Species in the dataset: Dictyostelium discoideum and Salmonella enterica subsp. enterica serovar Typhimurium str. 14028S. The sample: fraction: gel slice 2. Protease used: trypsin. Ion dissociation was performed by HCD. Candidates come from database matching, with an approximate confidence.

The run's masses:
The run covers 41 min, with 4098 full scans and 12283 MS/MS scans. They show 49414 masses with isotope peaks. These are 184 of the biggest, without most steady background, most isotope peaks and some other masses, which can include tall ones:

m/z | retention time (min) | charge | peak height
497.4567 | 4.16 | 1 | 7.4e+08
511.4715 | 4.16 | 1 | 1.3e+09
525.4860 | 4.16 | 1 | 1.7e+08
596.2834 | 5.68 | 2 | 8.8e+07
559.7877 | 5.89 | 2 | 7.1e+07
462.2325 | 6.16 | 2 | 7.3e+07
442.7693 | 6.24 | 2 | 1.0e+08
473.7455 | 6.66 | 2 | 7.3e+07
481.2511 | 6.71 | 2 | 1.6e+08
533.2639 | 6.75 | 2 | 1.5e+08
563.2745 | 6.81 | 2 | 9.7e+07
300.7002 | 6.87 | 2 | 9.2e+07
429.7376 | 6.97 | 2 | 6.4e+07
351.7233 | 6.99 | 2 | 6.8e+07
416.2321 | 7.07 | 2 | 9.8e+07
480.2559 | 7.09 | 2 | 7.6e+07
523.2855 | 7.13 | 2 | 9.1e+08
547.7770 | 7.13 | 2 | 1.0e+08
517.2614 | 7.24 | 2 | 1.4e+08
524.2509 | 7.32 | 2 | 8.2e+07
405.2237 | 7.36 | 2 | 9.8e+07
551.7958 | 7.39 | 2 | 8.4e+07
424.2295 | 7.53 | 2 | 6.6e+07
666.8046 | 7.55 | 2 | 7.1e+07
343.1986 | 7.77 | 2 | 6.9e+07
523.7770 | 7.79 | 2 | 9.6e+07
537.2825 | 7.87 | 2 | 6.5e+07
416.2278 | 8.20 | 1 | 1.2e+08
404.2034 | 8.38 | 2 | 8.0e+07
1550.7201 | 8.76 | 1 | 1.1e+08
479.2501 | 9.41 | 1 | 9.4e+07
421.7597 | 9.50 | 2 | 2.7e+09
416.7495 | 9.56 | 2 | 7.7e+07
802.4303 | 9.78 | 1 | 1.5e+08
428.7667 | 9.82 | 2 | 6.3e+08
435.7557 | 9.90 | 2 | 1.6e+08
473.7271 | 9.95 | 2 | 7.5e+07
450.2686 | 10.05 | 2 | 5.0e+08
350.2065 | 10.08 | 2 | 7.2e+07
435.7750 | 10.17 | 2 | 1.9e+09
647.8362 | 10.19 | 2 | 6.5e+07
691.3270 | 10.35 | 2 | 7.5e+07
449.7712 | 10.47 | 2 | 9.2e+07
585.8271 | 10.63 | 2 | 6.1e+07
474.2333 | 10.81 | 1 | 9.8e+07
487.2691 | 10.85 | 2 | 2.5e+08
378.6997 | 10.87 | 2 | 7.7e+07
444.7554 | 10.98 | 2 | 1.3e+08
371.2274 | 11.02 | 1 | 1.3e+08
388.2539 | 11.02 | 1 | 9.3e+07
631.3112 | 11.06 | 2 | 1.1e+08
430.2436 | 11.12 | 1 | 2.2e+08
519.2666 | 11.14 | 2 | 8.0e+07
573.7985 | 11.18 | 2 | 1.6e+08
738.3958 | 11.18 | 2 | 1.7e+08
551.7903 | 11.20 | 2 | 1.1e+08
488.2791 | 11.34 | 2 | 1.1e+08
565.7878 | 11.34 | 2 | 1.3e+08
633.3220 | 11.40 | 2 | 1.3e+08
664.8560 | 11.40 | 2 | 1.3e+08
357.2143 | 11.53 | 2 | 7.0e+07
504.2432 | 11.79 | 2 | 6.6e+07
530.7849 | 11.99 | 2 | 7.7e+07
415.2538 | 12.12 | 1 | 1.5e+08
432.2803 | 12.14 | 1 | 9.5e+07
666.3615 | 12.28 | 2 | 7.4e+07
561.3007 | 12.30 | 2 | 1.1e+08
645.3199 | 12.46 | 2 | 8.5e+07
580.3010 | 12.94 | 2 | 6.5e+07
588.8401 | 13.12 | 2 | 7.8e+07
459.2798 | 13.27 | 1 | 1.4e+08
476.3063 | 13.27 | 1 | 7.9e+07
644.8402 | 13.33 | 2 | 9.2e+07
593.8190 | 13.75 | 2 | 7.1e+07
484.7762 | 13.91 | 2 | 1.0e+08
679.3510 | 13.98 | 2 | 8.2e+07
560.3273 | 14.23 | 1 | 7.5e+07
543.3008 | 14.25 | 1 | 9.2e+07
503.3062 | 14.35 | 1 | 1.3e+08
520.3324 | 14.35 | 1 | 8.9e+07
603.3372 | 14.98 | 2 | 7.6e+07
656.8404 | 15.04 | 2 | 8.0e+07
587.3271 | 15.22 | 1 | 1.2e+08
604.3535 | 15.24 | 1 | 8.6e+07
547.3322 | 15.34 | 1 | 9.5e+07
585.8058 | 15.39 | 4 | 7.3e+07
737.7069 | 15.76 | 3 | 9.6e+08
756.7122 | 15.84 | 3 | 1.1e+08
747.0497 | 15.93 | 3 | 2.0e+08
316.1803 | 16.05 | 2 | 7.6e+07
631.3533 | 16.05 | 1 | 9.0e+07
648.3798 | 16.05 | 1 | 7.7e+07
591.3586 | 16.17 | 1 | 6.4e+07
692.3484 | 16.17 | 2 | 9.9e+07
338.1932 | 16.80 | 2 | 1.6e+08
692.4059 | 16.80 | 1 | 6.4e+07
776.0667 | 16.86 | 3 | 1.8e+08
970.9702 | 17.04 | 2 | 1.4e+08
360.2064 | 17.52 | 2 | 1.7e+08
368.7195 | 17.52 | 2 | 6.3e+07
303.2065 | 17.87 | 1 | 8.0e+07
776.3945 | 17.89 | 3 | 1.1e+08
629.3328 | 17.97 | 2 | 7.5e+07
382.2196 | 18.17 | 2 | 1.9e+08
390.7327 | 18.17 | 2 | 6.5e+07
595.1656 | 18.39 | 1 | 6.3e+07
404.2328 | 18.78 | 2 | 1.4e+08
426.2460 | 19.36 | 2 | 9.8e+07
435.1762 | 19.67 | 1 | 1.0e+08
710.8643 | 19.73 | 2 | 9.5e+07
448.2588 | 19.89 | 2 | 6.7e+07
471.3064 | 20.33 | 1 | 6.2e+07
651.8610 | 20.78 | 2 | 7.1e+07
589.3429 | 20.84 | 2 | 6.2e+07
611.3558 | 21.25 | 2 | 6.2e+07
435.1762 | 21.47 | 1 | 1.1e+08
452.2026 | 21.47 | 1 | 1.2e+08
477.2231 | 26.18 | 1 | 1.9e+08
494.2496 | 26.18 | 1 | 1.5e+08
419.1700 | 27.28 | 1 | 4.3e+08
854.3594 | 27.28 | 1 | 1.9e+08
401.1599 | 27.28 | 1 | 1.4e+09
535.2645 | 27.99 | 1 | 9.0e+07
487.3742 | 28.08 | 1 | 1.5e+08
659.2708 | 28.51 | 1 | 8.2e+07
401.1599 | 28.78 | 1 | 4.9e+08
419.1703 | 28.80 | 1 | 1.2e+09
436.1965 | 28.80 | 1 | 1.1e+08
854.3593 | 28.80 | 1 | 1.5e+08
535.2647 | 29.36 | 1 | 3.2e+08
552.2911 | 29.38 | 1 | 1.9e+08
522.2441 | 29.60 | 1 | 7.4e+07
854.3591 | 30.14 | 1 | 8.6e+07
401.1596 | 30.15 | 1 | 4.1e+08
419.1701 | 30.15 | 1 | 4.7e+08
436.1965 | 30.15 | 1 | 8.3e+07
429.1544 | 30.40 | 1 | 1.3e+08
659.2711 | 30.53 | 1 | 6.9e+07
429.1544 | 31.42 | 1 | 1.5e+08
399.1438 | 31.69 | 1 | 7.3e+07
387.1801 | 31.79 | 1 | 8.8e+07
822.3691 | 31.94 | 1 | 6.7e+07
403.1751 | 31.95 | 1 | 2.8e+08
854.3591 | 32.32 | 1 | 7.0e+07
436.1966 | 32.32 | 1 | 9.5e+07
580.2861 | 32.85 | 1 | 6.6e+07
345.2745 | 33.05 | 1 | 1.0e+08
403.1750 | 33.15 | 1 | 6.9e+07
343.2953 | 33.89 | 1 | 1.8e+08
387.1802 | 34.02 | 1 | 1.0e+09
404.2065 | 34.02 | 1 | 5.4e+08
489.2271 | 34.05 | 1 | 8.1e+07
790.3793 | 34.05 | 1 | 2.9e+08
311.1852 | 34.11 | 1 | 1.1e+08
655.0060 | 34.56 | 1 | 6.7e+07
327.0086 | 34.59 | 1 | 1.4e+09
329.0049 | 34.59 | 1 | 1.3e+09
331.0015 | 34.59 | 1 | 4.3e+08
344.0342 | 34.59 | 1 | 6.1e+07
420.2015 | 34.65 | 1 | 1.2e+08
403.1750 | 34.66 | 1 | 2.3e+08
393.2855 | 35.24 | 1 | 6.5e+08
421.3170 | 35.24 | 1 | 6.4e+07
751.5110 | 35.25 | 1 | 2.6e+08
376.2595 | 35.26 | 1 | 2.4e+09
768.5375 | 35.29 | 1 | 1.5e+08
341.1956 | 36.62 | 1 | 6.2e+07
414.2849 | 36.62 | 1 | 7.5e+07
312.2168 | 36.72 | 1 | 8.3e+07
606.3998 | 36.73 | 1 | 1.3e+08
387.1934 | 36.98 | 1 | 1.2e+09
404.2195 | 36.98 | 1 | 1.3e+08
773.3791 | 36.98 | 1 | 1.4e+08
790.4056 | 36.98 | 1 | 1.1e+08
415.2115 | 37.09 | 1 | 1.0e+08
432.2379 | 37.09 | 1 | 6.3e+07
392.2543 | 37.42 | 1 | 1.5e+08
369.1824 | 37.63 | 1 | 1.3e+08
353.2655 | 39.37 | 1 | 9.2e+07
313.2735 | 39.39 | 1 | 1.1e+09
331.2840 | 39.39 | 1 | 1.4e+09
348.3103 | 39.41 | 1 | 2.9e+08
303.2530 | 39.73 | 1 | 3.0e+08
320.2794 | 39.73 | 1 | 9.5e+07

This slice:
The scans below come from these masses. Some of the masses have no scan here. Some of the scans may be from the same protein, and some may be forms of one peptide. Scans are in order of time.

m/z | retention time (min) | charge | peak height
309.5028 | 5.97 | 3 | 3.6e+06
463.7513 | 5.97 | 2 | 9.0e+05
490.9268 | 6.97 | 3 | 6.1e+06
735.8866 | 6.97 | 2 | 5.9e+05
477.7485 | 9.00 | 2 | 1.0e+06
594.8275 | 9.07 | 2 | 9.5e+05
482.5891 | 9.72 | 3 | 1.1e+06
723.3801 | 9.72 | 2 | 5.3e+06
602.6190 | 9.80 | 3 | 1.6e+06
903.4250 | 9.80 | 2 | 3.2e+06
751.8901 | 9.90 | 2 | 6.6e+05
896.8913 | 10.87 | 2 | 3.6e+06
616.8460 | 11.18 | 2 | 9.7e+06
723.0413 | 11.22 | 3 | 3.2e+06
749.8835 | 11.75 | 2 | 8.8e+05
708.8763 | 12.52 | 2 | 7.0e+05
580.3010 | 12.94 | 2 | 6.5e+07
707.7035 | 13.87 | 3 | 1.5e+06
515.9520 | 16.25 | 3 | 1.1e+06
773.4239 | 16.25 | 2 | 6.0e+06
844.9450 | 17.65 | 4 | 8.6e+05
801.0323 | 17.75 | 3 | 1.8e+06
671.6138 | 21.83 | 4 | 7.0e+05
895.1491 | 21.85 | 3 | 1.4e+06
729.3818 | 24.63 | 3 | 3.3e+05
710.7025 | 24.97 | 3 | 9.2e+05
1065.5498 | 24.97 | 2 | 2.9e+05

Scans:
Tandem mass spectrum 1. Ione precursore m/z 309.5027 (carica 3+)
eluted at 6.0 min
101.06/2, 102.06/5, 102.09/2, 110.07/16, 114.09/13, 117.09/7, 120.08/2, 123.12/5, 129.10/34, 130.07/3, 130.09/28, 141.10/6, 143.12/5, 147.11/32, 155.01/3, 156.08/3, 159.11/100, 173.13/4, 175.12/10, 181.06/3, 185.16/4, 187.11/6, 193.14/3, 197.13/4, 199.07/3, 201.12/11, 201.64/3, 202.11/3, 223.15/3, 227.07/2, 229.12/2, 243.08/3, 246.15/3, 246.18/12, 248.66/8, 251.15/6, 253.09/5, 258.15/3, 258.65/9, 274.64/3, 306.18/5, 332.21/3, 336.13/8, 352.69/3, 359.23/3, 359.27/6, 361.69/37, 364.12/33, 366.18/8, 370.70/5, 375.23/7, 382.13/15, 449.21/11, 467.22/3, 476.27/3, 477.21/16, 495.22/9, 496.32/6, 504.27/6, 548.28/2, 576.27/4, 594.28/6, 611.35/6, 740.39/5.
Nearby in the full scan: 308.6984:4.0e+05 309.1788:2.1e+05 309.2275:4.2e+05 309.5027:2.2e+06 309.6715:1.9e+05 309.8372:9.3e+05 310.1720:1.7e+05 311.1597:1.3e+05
Proposed peptide: SVEDHLVK - 98%
Protein: Talin-A (talA, P0CE95)
Labelled peaks:
imm E	102.06
imm H	110.07
y1-18	129.10
y1-17	130.09
y1	147.11
a2	159.11
b2	187.11
internal-VE-28	201.12
internal-HL-28	223.15
internal-VE	229.12
y2	246.18
y4(2+)	248.66
internal-HL	251.15
internal-DH	253.09
y5(2+)	306.18
y6-18(2+)	361.69
internal-EDH-18	364.12
internal-DHL	366.18
y6(2+)	370.70
internal-EDH	382.13
internal-EDHL	495.22
y4	496.32
y5	611.35
y6	740.39

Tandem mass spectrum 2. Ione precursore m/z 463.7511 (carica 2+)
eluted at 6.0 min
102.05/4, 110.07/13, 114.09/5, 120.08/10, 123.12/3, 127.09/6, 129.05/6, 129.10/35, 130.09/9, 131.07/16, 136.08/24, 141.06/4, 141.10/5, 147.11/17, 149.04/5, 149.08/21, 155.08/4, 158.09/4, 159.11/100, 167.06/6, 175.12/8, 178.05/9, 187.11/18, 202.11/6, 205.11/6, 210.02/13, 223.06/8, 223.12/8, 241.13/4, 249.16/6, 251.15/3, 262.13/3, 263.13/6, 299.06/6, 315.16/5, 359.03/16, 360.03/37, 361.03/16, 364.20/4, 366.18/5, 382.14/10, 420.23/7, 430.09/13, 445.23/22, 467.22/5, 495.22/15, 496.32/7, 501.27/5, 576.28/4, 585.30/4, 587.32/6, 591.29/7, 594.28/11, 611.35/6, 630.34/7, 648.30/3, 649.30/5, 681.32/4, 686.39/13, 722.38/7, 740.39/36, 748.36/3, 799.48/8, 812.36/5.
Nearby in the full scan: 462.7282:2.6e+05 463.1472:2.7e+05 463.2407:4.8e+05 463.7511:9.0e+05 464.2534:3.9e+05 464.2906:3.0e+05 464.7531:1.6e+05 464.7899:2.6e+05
The same neutral mass as scan 1, in a different charge state and at about the same time. Recurring here: scan 1's b2, y1, y4, y5 and y6.
Proposed peptide: SVEDHLVK - 99%
Protein: Talin-A (talA, P0CE95)
Labelled peaks:
imm E	102.05
imm H	110.07
y1-18	129.10
y1-17	130.09
y1	147.11
a2	159.11
b2	187.11
internal-DHL	366.18
internal-EDH	382.14
y7(2+)	420.23
internal-EDHL	495.22
y4	496.32
y5	611.35
b6	681.32
y6-18	722.38
y6	740.39

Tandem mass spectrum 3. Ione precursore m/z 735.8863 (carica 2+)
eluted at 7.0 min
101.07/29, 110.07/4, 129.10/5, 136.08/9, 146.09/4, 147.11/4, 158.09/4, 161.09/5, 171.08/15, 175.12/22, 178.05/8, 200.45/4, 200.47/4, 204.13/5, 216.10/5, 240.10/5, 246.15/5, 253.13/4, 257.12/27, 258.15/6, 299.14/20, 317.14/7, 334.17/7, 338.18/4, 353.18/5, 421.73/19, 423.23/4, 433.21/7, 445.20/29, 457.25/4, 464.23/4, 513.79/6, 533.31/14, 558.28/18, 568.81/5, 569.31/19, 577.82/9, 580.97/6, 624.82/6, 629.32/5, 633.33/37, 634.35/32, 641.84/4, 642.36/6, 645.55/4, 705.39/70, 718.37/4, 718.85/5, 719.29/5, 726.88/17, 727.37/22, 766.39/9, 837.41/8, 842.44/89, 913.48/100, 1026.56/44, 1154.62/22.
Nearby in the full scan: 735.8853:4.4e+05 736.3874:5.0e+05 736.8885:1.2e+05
Proposed peptide: STQQLAHATSSLAR - 99%
Protein: Talin-A (talA, P0CE95)
Labelled peaks:
imm Q	101.07
imm H	110.07
y1-17	158.09
a2	161.09
b2-18	171.08
y1	175.12
y2	246.15
internal-QQ	257.12
b3-18	299.14
b3	317.14
y8(2+)	421.73
b4	445.20
y9(2+)	457.25
y10(2+)	513.79
y5	533.31
b5	558.28
y11-18(2+)	568.81
y11-17(2+)	569.31
y11(2+)	577.82
b6	629.32
y12-17(2+)	633.33
y6	634.35
y12(2+)	641.84
y7	705.39
prec-18(2+)	726.88
prec-17(2+)	727.37
b7	766.39
b8	837.41
y8	842.44
y9	913.48
y10	1026.56
y11	1154.62

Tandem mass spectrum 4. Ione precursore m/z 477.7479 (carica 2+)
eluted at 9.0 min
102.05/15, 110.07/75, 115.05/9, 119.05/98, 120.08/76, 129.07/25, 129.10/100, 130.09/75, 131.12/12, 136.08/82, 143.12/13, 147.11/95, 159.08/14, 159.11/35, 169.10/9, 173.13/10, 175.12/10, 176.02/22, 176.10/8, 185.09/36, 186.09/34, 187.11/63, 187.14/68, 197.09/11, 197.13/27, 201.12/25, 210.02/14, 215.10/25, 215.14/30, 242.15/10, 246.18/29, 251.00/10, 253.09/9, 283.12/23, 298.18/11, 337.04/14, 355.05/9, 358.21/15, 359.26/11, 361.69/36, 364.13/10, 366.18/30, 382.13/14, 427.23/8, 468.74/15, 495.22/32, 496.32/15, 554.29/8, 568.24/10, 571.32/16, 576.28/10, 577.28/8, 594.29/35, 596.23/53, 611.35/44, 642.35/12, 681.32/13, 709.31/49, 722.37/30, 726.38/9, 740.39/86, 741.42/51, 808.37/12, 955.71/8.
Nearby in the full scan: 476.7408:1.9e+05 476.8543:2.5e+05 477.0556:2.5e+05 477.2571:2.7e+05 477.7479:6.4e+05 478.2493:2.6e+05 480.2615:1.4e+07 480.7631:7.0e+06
Proposed peptide: [+27.9949]-SVEDHLVK - 45%; alternatively S[+27.9949]VEDHLVK - 40%; alternatively another sequence or form - 15%
Protein: Talin-A (talA, P0CE95)
Labelled peaks for the first candidate:
imm E	102.05
imm H	110.07
y1-18	129.10
y1-17	130.09
y1	147.11
a2	187.11
b2-18	197.09
b2	215.10
y2	246.18
y3	359.26
y6-18(2+)	361.69
internal-EDH-18	364.13
internal-DHL	366.18
internal-EDH	382.13
prec-18(2+)	468.74
internal-EDHL	495.22
y4	496.32
b5	596.23
y5	611.35
a6	681.32
b6	709.31
y6-18	722.37
y6	740.39

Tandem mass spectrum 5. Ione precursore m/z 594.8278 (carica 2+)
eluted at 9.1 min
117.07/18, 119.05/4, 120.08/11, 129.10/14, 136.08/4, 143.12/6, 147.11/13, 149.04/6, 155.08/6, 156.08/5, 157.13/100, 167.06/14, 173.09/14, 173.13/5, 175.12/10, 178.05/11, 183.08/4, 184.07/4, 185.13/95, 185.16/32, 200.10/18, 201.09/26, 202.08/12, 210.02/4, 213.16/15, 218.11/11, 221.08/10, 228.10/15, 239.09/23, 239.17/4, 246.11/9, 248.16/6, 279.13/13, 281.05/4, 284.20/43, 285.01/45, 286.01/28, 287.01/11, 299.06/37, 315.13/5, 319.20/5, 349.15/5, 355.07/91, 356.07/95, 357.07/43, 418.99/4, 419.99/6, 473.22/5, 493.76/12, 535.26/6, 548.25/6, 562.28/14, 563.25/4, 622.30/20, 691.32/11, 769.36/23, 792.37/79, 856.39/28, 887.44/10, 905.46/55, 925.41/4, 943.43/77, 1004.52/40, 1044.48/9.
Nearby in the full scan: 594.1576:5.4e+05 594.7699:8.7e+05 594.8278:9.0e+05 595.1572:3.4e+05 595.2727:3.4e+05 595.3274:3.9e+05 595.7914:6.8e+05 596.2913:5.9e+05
Proposed peptide: AIVLTENEATK - 99%
Protein: Talin-A (talA, P0CE95)
Labelled peaks:
y1-18	129.10
y1	147.11
a2	157.13
b2	185.13
y2	248.16
b3	284.20
internal-NEA	315.13
y3	319.20
y9-18(2+)	493.76
y5	562.28
y6	691.32
y7	792.37
y8-18	887.44
y8	905.46
y9	1004.52

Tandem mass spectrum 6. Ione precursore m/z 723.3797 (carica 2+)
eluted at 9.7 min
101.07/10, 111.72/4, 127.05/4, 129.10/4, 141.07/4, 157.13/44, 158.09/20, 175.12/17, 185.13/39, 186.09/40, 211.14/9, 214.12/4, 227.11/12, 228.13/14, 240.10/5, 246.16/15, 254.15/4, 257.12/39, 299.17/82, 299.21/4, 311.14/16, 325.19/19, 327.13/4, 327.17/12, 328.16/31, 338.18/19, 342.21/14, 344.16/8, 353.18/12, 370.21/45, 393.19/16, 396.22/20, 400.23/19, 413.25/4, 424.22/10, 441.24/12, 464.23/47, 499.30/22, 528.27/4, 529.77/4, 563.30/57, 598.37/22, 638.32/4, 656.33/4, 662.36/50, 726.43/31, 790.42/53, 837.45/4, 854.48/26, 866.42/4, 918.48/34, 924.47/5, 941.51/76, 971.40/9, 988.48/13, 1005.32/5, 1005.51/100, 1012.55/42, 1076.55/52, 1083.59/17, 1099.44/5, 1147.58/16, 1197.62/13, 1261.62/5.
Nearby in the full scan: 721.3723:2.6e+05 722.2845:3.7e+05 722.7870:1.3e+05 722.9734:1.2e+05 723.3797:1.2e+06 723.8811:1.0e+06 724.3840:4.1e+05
Proposed peptide: ALNAASQQVVAM[+15.9949]AR - 99%
Protein: Talin-A (talA, P0CE95)
Labelled peaks:
imm Q	101.07
a2	157.13
y1-17	158.09
y1	175.12
b2	185.13
internal-NA	186.09
internal-LN	228.13
y2	246.16
internal-QQ	257.12
b3	299.17
a4	342.21
internal-SQQ	344.16
b4-17	353.18
b4	370.21
y3	393.19
y4-64	400.23
a5	413.25
b5-17	424.22
b5	441.24
y4	464.23
y5-64	499.30
b6	528.27
y10-18(2+)	529.77
y5	563.30
y6-64	598.37
b7-18	638.32
b7	656.33
y6	662.36
y7-64	726.43
y7	790.42
y8-64	854.48
y8	918.48
y9-64	941.51
y9-17	988.48
y9	1005.51
y10-64	1012.55
y10	1076.55
y11-64	1083.59
y11	1147.58
y12	1261.62

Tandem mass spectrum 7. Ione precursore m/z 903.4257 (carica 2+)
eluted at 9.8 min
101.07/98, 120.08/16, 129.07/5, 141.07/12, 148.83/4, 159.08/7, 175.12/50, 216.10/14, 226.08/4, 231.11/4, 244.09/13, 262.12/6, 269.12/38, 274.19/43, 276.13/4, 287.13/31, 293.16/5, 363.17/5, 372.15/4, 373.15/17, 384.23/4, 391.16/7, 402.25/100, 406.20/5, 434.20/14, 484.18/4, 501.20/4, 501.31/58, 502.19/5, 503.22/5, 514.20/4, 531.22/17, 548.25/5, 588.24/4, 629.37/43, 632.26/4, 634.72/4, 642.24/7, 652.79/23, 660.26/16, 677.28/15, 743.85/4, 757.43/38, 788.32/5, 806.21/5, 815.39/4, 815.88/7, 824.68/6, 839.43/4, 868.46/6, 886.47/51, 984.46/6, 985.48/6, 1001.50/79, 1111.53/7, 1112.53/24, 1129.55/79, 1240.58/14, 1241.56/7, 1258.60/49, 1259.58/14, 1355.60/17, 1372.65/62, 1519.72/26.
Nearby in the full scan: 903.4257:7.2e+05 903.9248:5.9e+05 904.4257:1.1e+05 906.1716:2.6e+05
Proposed peptide: ASQFNEQDEQQVQVR - 99%
Protein: Talin-A (talA, P0CE95)
Labelled peaks:
imm Q	101.07
imm F	120.08
b2-18	141.07
b2	159.08
y1	175.12
internal-SQ	216.10
internal-NE-18	226.08
internal-NE	244.09
internal-FN	262.12
b3-18	269.12
y2	274.19
internal-QF	276.13
b3	287.13
internal-SQF	363.17
internal-NEQ	372.15
y3-18	384.23
internal-FNE	391.16
y3	402.25
a4	406.20
b4	434.20
y4	501.31
b5-17	531.22
b5	548.25
y5	629.37
b6-17	660.26
b6	677.28
y6	757.43
b7-17	788.32
y13-18(2+)	815.39
y13-17(2+)	815.88
y7-18	868.46
y7	886.47
y8-17	984.46
y8	1001.50
y9-18	1111.53
y9-17	1112.53
y9	1129.55
y10-18	1240.58
y10-17	1241.56
y10	1258.60
y11	1372.65
y12	1519.72

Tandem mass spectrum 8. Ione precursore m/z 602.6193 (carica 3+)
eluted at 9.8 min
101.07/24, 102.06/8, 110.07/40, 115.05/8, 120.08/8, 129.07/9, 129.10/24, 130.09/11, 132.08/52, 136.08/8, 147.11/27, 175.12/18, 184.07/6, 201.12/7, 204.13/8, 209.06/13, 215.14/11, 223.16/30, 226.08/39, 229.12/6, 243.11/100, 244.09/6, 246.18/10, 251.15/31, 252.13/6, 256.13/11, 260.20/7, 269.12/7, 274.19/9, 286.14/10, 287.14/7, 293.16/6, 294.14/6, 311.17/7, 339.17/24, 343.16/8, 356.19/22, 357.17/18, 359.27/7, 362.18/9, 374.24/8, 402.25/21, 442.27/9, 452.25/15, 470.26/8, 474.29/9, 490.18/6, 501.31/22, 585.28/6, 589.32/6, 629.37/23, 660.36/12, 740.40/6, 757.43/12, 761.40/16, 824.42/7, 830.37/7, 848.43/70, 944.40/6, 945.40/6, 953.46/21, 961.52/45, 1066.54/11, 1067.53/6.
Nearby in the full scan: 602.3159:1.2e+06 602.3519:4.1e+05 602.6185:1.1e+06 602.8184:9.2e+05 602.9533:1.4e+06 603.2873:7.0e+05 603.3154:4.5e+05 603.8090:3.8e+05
Same neutral mass as scan 7, at another charge and at about the same time. Recurring here: that scan's b3, y1, y2, y3, y4, y5 and y6.
Proposed peptide: ASQFNEQDEQQVQVR - 90%
Protein: Talin-A (talA, P0CE95)
Labelled peaks:
imm Q	101.07
imm E	102.06
imm F	120.08
y1	175.12
b3-18	269.12
y2	274.19
b3	287.14
y3	402.25
y4	501.31
y5	629.37
y6-17	740.40
y6	757.43

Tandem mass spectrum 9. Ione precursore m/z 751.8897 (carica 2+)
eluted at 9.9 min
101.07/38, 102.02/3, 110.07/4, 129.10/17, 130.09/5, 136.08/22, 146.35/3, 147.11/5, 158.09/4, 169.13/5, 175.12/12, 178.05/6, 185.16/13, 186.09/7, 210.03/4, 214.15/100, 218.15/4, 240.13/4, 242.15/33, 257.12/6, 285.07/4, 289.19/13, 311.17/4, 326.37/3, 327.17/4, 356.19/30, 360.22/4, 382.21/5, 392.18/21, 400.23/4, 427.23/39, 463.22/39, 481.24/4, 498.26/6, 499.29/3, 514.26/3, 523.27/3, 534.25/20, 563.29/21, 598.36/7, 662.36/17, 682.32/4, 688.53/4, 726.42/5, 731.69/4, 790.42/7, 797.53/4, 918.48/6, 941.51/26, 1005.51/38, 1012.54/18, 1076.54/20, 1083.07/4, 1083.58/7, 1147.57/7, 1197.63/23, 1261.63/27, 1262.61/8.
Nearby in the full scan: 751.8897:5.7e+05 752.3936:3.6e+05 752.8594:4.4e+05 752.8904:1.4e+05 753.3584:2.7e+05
Relative to scan 6, this peptide measures about 57.02 Da heavier. The peaks in common include that scan's y5, y6, y7, y8, y9, y10, y11 and y12. Shifted by that mass: scan 6's b2 to 242.15, b3 to 356.19, b4 to 427.23, b5 to 498.26.
Proposed peptide: [+57.0215]-ALNAASQQVVAM[+15.9949]AR - 70%; alternatively another sequence or form - 30%
Protein: Talin-A (talA, P0CE95), if the peptide is right
Labelled peaks:
a1	101.07
y1-17	158.09
y1	175.12
internal-NA	186.09
a2	214.15
b2	242.15
internal-QQ	257.12
b3	356.19
b4	427.23
b5-17	481.24
b5	498.26
y5-64	499.29
y5	563.29
y6-64	598.36
y6	662.36
y7-64	726.42
y7	790.42
y8	918.48
y9-64	941.51
y9	1005.51
y10	1076.54
y11-64	1083.58
y11	1147.57
y12	1261.63

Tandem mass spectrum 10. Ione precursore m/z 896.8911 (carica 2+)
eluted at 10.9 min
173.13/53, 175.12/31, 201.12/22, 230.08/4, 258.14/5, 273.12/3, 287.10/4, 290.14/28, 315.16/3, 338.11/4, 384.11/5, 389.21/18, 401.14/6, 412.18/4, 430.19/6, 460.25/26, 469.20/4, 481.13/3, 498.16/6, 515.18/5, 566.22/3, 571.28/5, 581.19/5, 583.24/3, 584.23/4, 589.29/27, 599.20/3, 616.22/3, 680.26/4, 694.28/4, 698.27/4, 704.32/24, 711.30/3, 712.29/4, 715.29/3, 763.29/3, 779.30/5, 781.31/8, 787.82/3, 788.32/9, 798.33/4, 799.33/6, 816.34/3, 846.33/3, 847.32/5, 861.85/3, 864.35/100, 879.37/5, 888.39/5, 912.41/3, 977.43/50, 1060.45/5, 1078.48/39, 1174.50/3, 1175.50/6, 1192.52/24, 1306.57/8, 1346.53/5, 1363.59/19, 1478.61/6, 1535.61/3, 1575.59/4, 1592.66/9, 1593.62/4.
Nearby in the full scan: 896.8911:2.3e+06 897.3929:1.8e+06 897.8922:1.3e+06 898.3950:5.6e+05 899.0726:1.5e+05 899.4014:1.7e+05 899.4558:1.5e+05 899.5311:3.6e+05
Proposed peptide: SLGGDGNNTIC[+57.0215]DEAVDR - 99%
Protein: Talin-A (talA, P0CE95)
Labelled peaks:
a2	173.13
y1	175.12
b2	201.12
internal-GGD	230.08
b3	258.14
y2-17	273.12
internal-DGN	287.10
y2	290.14
b4	315.16
y3	389.21
internal-DGNN	401.14
b5-18	412.18
b5	430.19
y4	460.25
b6-18	469.20
y5-18	571.28
b7-18	583.24
b7-17	584.23
y5	589.29
b8-17	698.27
y6	704.32
y15-18(2+)	787.82
y15-17(2+)	788.32
b9-18	798.33
b9	816.34
y7-18	846.33
y7-17	847.32
y7	864.35
b10-17	912.41
y8	977.43
y9	1078.48
y10-18	1174.50
y10-17	1175.50
y10	1192.52
y11	1306.57
y12	1363.59
y13	1478.61
y15	1592.66

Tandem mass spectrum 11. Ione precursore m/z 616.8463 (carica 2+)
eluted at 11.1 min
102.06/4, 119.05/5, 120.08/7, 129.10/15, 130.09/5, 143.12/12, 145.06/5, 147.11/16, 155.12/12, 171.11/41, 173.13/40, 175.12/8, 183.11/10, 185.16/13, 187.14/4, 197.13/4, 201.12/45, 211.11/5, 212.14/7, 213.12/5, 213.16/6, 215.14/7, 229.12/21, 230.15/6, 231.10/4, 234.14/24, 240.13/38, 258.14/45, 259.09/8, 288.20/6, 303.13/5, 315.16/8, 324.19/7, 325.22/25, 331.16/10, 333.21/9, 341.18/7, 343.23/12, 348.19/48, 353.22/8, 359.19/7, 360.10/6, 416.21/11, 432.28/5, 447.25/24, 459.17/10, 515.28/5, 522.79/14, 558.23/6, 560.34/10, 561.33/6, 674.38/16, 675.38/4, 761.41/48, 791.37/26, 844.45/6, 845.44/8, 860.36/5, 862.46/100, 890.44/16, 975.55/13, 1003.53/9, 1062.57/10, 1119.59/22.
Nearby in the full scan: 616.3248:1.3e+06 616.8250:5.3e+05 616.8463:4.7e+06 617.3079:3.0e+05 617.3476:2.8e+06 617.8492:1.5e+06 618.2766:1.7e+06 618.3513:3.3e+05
Proposed peptide: LGSITSNLVNSK - 99%
Protein: Talin-A (talA, P0CE95)
Labelled peaks:
y1-18	129.10
y1-17	130.09
a2	143.12
internal-GS	145.06
y1	147.11
b2	171.11
internal-SI-28	173.13
internal-SI-18	183.11
internal-LV-28	185.16
internal-IT-28	187.14
internal-IT-18	197.13
internal-SI	201.12
internal-LV	213.16
internal-IT	215.14
a3	230.15
y2	234.14
b3-18	240.13
b3	258.14
internal-TSN	303.13
internal-SNL	315.16
y3-17	331.16
y3	348.19
b4-18	353.22
internal-GSIT	359.19
internal-ITSN	416.21
y4	447.25
y10-18(2+)	522.79
y5	560.34
y6	674.38
y7	761.41
y8-18	844.45
y8-17	845.44
y8	862.46
y9	975.55
y10	1062.57
y11	1119.59

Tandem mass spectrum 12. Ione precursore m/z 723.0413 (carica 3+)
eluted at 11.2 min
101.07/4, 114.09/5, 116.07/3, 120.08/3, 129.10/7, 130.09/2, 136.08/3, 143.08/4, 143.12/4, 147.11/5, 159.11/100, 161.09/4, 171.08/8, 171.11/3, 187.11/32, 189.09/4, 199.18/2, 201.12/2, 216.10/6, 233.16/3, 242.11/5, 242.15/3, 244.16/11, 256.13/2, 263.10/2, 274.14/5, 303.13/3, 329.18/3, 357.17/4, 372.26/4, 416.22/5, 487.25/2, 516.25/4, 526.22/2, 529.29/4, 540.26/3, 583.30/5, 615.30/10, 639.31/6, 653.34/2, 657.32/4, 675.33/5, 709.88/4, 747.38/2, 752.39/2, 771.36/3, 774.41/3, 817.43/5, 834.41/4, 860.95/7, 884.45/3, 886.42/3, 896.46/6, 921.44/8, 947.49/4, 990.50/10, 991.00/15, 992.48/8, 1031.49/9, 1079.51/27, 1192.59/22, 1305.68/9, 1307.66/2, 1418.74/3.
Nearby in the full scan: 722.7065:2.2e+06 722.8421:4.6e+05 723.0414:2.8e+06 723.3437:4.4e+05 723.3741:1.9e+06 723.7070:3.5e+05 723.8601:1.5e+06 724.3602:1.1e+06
Proposed peptide: SVSTASSQLIISASSC[+57.0215]SQKPK via the M+1 peak - 99%
Protein: Talin-A (talA, P0CE95)
Labelled peaks:
imm Q	101.07
y1-18	129.10
y1-17	130.09
y1	147.11
a2	159.11
internal-ST-28	161.09
internal-ST-18	171.08
b2	187.11
internal-ST	189.09
internal-IS	201.12
internal-SQ	216.10
y4-17(2+)	242.15
y2	244.16
b3-18	256.13
b3	274.14
internal-SSQ	303.13
internal-SQL	329.18
b4-18	357.17
y3	372.26
internal-SSQL	416.22
y10(2+)	540.26
y12(2+)	653.34
y13(2+)	709.88
y6	747.38
y15(2+)	817.43
y7	834.41
y16(2+)	860.95
y17(2+)	896.46
y8	921.44
y19(2+)	990.50
y19(2+) M+1	991.00
y9	992.48
y10	1079.51
y11	1192.59
y12	1305.68

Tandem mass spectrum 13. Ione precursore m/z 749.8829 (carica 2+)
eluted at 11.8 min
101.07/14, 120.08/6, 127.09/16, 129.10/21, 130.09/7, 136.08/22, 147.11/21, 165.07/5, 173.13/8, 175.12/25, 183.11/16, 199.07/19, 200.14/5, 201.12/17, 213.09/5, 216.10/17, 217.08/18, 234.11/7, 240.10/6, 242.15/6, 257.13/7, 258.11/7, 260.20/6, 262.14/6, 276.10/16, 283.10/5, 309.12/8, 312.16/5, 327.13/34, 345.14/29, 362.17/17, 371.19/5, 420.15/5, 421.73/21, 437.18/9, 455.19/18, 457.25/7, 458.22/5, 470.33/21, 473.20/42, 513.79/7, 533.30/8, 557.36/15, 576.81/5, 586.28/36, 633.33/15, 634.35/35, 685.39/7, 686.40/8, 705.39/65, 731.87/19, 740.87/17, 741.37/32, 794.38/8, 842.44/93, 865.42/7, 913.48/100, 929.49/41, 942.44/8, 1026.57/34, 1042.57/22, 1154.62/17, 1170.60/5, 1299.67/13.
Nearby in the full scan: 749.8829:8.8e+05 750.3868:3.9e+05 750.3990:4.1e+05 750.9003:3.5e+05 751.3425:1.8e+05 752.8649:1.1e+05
Relative to scan 3, the neutral mass is about 27.99 Da heavier. Shared peaks include that scan's y7, y8, y8(2+), y9, y9(2+), y10, y10(2+) and y11. Shifted by that mass: that scan's b3 to 345.14, b4 to 473.20, b5 to 586.28, b7 to 794.38, b8 to 865.42.
Proposed peptide: [+27.9949]-STQQLAHATSSLAR - 75%; alternatively S[+27.9949]TQQLAHATSSLAR - 10%; alternatively another sequence or form - 15%
Protein: Talin-A (talA, P0CE95)
Labelled peaks for the first candidate:
imm Q	101.07
internal-SL-28	173.13
y1	175.12
internal-SL-18	183.11
b2-18	199.07
internal-SL	201.12
b2	217.08
internal-QL	242.15
internal-QQ	257.13
b3-18	327.13
b3	345.14
y8(2+)	421.73
b4-18	455.19
y9(2+)	457.25
b4	473.20
y10(2+)	513.79
y5	533.30
b5	586.28
y12-17(2+)	633.33
y6	634.35
y7	705.39
prec-18(2+)	740.87
prec-17(2+)	741.37
b7	794.38
y8	842.44
b8	865.42
y9	913.48
y10	1026.57
y11	1154.62

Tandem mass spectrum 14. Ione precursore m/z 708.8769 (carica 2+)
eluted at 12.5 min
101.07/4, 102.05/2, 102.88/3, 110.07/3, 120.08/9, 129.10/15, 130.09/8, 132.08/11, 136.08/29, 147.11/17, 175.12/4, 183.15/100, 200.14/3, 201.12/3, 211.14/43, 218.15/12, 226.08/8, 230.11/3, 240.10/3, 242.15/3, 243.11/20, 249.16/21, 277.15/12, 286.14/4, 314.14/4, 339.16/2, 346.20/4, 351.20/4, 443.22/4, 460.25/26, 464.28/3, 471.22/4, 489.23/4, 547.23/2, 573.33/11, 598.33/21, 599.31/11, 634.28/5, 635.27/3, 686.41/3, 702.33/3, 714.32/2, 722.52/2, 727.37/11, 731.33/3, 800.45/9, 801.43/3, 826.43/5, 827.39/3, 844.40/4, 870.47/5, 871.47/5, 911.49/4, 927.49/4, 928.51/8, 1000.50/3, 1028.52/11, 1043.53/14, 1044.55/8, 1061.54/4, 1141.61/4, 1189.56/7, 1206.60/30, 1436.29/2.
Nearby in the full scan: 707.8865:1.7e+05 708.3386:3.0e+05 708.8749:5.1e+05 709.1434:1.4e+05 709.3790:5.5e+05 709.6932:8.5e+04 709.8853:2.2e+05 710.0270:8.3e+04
Proposed peptide: PIYDQNLINQAK - 99%
Protein: Talin-A (talA, P0CE95)
Labelled peaks:
imm Q	101.07
y1-18	129.10
y1-17	130.09
imm Y	136.08
y1	147.11
a2	183.15
y2-18	200.14
y2-17	201.12
b2	211.14
y2	218.15
internal-QN	243.11
internal-IY-28	249.16
internal-IY	277.15
internal-NQA	314.14
y3	346.20
y4-17	443.22
y4	460.25
b4-18	471.22
b4	489.23
y5	573.33
y6	686.41
b6-17	714.32
b6	731.33
y7	800.45
b7-17	827.39
b7	844.40
y8-17	911.49
y8	928.51
y9	1043.53
y10-17	1189.56
y10	1206.60

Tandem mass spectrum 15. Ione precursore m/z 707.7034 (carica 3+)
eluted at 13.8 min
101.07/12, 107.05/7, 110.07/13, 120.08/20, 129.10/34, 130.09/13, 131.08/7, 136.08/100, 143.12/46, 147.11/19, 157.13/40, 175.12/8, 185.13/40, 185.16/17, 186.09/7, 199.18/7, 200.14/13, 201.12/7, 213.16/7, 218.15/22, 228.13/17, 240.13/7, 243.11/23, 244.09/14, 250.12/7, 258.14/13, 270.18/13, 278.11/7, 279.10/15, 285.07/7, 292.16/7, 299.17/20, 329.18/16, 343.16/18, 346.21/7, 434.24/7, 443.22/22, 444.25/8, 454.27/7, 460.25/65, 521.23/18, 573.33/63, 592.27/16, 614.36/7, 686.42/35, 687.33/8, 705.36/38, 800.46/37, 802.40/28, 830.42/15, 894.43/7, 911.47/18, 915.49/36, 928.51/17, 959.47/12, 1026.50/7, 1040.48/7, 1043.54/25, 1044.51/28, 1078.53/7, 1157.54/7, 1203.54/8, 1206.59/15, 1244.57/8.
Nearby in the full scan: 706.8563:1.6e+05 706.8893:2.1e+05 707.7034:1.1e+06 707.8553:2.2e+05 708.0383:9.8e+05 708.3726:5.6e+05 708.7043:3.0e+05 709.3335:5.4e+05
Relative to scan 14, the neutral mass is about 704.35 Da heavier. Recurring here: scan 14's y2, y3, y4, y5, y6, y7, y8 and y9. Shifted by that mass: scan 14's b2 to 915.49 (b8 here).
Proposed peptide: IANYKDPIYDQNLINQAK - 99%
Protein: Talin-A (talA, P0CE95)
Labelled peaks:
imm Q	101.07
y1-18	129.10
y1-17	130.09
imm Y	136.08
y1	147.11
a2	157.13
b2	185.13
internal-AN	186.09
y2-18	200.14
y2-17	201.12
y2	218.15
internal-NL	228.13
internal-QN	243.11
internal-DQ	244.09
internal-NY-28	250.12
internal-NY	278.11
internal-YD	279.10
internal-YK	292.16
b3	299.17
y3-17	329.18
y3	346.21
y4-17	443.22
internal-KDPI	454.27
y4	460.25
internal-NYKD	521.23
y5	573.33
y6	686.42
b6	705.36
y7	800.46
b7	802.40
b8	915.49
y8	928.51
y9	1043.54

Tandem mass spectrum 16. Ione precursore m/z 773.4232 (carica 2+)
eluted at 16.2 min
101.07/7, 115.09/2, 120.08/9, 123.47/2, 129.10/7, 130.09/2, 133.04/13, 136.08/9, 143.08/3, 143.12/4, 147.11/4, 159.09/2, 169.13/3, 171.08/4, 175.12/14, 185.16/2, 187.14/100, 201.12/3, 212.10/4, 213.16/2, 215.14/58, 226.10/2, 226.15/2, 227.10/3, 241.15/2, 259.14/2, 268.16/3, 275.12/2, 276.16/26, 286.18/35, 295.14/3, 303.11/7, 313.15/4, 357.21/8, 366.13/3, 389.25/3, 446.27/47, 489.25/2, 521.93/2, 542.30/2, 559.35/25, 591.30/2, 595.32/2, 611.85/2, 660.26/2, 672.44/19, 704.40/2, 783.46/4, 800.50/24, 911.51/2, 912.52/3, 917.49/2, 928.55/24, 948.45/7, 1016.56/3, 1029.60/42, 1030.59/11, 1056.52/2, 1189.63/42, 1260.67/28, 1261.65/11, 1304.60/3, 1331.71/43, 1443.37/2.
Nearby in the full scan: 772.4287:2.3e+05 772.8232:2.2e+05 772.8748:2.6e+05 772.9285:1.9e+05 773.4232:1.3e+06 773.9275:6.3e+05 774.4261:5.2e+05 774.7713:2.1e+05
Proposed peptide: TIAAC[+57.0215]TQQLLGITR - 99%
Protein: Talin-A (talA, P0CE95)
Labelled peaks:
imm Q	101.07
internal-AA-28	115.09
imm C(cam)	133.04
internal-AA	143.08
y1	175.12
a2	187.14
b2	215.14
y2-17	259.14
b3-18	268.16
y2	276.16
b3	286.18
internal-AAC[+57.0215]	303.11
b4	357.21
y3	389.25
y4	446.27
y5	559.35
y10(2+)	595.32
y6	672.44
y7-17	783.46
y7	800.50
y8	928.55
y9	1029.60
y10	1189.63
y11	1260.67
y12	1331.71

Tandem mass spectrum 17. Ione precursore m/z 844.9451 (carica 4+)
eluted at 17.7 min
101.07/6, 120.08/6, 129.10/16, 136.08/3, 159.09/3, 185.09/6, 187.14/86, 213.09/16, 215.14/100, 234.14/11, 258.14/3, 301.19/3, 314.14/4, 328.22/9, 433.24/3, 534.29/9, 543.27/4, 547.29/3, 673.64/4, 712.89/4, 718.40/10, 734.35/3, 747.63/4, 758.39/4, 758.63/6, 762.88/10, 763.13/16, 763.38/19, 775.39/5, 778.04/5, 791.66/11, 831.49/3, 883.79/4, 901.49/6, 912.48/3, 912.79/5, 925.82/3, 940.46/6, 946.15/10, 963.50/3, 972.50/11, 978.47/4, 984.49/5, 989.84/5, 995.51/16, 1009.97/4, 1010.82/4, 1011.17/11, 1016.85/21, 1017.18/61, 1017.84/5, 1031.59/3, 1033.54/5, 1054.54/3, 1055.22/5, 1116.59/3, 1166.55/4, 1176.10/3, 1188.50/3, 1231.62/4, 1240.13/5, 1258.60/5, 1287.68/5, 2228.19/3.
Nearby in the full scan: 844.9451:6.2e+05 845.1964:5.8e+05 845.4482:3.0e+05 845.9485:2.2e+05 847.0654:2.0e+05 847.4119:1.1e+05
Proposed peptide: TILPDTSGLQTNAHLEM[+15.9949]LHQQSLLAITQASK via the M+1 peak - 50%; alternatively TILPDTSGLQTN[+0.9840]AHLEM[+15.9949]LHQQSLLAITQASK - 35%; alternatively another sequence or form - 15%
Protein: Talin-A (talA, P0CE95)
Labelled peaks for the first candidate:
imm Q	101.07
y1-18	129.10
internal-PD-28	185.09
a2	187.14
internal-PD	213.09
b2	215.14
y2	234.14
internal-SGL	258.14
internal-PDT	314.14
b3	328.22
y4	433.24
y5	534.29
y13(2+)	712.89
y7	718.40
y28(4+)	762.88
y28(4+) M+1	763.13
y28(4+) M+2	763.38
y8	831.49
y25(3+)	912.48
y26(3+)	946.15
y27(3+)	984.49
y28(3+)	1016.85
y28(3+) M+1	1017.18
y29(3+)	1054.54

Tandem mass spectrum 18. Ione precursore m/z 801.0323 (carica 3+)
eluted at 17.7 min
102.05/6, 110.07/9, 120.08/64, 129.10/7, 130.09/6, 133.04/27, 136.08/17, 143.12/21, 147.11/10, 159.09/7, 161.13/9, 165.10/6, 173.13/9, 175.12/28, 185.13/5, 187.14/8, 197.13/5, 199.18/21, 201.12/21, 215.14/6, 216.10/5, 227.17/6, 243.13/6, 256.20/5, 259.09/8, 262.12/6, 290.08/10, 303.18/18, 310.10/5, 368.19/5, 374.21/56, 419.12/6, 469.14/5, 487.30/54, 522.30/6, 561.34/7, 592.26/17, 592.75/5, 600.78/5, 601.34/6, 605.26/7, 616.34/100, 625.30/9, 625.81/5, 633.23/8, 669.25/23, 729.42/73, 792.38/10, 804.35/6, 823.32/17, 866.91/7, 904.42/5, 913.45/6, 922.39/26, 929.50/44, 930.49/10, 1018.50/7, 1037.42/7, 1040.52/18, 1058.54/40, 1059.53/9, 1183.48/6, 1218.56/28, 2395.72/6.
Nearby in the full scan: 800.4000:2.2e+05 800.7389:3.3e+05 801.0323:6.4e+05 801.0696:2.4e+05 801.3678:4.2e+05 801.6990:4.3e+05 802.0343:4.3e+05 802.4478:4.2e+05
Proposed peptide: VTSSM[+15.9949]M[+15.9949]PGVNFC[+57.0215]EEAIEIAQR - 99%
Protein: Talin-A (talA, P0CE95)
Labelled peaks:
imm E	102.05
imm F	120.08
imm C(cam)	133.04
a2	173.13
y1	175.12
internal-AI	185.13
b2	201.12
internal-IE-28	215.14
internal-IE	243.13
internal-EE	259.09
internal-NF	262.12
internal-C[+57.0215]E	290.08
y2	303.18
internal-PGVN	368.19
y3	374.21
internal-C[+57.0215]EE	419.12
internal-SSM[+15.9949]M[+15.9949]	469.14
y4	487.30
y10-18(2+)	600.78
b6-64	605.26
y5	616.34
b6	669.25
y6	729.42
b8	823.32
y15(2+)	866.91
b9	922.39
y8	929.50
y9-18	1040.52
y9	1058.54
y10	1218.56

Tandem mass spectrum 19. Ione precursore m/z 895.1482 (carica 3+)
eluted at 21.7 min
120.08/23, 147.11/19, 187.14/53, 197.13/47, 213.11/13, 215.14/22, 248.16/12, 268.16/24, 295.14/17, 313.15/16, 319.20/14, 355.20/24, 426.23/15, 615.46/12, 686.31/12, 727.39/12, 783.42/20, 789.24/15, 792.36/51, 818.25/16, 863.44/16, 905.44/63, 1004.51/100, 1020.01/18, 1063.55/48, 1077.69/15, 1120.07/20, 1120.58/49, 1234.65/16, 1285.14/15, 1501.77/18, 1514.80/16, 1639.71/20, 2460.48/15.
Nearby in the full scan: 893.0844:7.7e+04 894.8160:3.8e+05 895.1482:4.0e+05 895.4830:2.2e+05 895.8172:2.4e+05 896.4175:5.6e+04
Proposed peptide: ITASALSTLVSHAQNAIVLTENEATK via the M+1 peak - 90%
Protein: Talin-A (talA, P0CE95)
Labelled peaks:
y1	147.11
a2	187.14
b2-18	197.13
b2	215.14
y2	248.16
b3-18	268.16
y3	319.20
b4-18	355.20
b5-18	426.23
b8-18	727.39
b16(2+)	783.42
y7	792.36
y16(2+)	863.44
y8	905.44
y9	1004.51
y20(2+)	1063.55
y21(2+)	1120.07
y21(2+) M+1	1120.58
y24(2+)	1234.65
y14	1501.77

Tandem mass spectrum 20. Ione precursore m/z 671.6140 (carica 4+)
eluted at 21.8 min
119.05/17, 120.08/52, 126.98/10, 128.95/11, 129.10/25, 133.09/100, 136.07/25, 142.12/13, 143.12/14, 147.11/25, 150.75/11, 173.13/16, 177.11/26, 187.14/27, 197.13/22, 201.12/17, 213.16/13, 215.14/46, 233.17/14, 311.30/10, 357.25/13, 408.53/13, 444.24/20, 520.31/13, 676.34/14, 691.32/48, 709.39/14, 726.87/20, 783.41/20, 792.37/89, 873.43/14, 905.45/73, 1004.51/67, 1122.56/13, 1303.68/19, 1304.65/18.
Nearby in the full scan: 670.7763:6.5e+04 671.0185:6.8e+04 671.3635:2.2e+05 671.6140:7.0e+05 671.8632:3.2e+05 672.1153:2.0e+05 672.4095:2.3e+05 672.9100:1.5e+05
Proposed peptide: ITASALSTLVSHAQNAIVLTENEATK via the M+1 peak - 90%
Protein: Talin-A (talA, P0CE95)
Labelled peaks:
y1-18	129.10
y1	147.11
internal-LS-28	173.13
a2	187.14
b2-18	197.13
internal-LS	201.12
internal-LV	213.16
b2	215.14
b5	444.24
y6	691.32
b16(2+)	783.41
y7	792.37
y8	905.45
y9	1004.51

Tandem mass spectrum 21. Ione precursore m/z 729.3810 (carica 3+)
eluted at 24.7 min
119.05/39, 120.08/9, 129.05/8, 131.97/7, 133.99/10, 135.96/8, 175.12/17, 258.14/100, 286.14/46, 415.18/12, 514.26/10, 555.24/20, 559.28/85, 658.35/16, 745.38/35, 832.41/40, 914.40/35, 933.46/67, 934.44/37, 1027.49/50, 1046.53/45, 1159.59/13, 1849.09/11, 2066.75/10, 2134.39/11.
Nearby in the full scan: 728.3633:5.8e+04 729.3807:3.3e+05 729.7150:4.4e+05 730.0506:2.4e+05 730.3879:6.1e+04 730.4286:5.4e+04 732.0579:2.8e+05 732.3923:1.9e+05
Proposed peptide: D[+57.0215]LESAINNLLITSSVPASER - 60%; alternatively [+57.0215]-DLESAINNLLITSSVPASER - 10%; alternatively another sequence or form - 30%
Protein: Talin-A (talA, P0CE95), if the peptide is right
Labelled peaks for the first candidate:
y1	175.12
a2	258.14
b2	286.14
b3	415.18
b5-18	555.24
y5	559.28
y6	658.35
y7	745.38
y8	832.41
b8	914.40
y9	933.46
b9	1027.49
y10	1046.53

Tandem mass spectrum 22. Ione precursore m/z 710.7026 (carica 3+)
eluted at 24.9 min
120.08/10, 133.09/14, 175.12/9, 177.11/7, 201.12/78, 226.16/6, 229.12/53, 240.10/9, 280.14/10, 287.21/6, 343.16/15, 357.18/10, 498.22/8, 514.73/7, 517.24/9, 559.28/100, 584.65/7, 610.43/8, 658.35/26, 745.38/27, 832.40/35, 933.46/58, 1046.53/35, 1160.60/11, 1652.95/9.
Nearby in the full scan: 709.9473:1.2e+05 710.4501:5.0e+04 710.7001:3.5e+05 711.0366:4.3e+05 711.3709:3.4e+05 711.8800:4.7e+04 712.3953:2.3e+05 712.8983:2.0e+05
Proposed peptide: DLESAIN[+0.9840]NLLITSSVPASER - 45%; alternatively DLESAINN[+0.9840]LLITSSVPASER - 45%
Protein: Talin-A (talA, P0CE95)
Labelled peaks for the first candidate:
y1	175.12
a2	201.12
b2	229.12
y5(2+)	280.14
internal-IN[+0.9840]N	343.16
b5-18	498.22
y5	559.28
y6	658.35
y7	745.38
y8	832.40
y9	933.46
y10	1046.53

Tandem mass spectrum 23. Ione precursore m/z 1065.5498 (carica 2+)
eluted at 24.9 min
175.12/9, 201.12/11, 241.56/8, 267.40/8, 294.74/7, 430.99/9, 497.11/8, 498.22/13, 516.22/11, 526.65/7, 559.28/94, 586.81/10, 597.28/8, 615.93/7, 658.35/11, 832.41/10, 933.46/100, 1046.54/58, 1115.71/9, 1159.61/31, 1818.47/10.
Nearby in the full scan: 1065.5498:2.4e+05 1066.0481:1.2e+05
Proposed peptide: DLESAIN[+0.9840]NLLITSSVPASER - 50%; alternatively DLESAINN[+0.9840]LLITSSVPASER - 40%
Protein: Talin-A (talA, P0CE95)
Labelled peaks for the first candidate:
y1	175.12
a2	201.12
b5-18	498.22
b5	516.22
y5	559.28
y6	658.35
y8	832.41
y9	933.46
y10	1046.54
y11	1159.61

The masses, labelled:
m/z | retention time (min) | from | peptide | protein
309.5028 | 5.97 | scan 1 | SVEDHLVK | talA
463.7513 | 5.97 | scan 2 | SVEDHLVK | talA
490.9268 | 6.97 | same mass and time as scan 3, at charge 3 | STQQLAHATSSLAR | talA
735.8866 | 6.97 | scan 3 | STQQLAHATSSLAR | talA
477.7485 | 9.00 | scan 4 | [+27.9949]-SVEDHLVK (site uncertain) | talA
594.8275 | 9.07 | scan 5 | AIVLTENEATK | talA
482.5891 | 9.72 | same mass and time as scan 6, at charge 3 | ALNAASQQVVAM[+15.9949]AR | talA
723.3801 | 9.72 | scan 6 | ALNAASQQVVAM[+15.9949]AR | talA
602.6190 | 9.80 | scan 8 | ASQFNEQDEQQVQVR | talA
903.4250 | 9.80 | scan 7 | ASQFNEQDEQQVQVR | talA
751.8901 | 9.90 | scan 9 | [+57.0215]-ALNAASQQVVAM[+15.9949]AR (uncertain) | talA, if the peptide is right
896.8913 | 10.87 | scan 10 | SLGGDGNNTIC[+57.0215]DEAVDR | talA
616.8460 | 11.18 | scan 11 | LGSITSNLVNSK | talA
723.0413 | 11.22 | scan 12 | SVSTASSQLIISASSC[+57.0215]SQKPK via the M+1 peak | talA
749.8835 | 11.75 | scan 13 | [+27.9949]-STQQLAHATSSLAR (site uncertain) | talA
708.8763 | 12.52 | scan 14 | PIYDQNLINQAK | talA
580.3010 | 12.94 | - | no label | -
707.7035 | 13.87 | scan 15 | IANYKDPIYDQNLINQAK | talA
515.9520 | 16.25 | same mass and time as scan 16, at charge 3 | TIAAC[+57.0215]TQQLLGITR | talA
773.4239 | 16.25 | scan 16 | TIAAC[+57.0215]TQQLLGITR | talA
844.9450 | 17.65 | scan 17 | TILPDTSGLQTNAHLEM[+15.9949]LHQQSLLAITQASK via the M+1 peak (uncertain) | talA
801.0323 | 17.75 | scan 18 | VTSSM[+15.9949]M[+15.9949]PGVNFC[+57.0215]EEAIEIAQR | talA
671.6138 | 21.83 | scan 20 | ITASALSTLVSHAQNAIVLTENEATK via the M+1 peak | talA
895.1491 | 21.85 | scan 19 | ITASALSTLVSHAQNAIVLTENEATK via the M+1 peak | talA
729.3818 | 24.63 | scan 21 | D[+57.0215]LESAINNLLITSSVPASER (uncertain) | talA, if the peptide is right
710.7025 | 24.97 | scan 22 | DLESAIN[+0.9840]NLLITSSVPASER (uncertain) | talA
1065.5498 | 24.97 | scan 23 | DLESAIN[+0.9840]NLLITSSVPASER (uncertain) | talA

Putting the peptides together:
- Scans 1, 2, 3, 4, 5, 6, 7, 8, 10, 11, 12, 13, 14, 15, 16, 17, 18, 19, 20, 22 and 23: 15 peptides of Talin-A (talA, P0CE95). These scans cover residues 1200-1213, 1226-1251, 1276-1301, 1305-1321, 1332-1362, 1364-1375, 1443-1456, 1459-1473, 1479-1492, 1514-1533, 1549-1569 and 1594-1614 of its 2492 residues. Scans 9 and 21 may belong here too.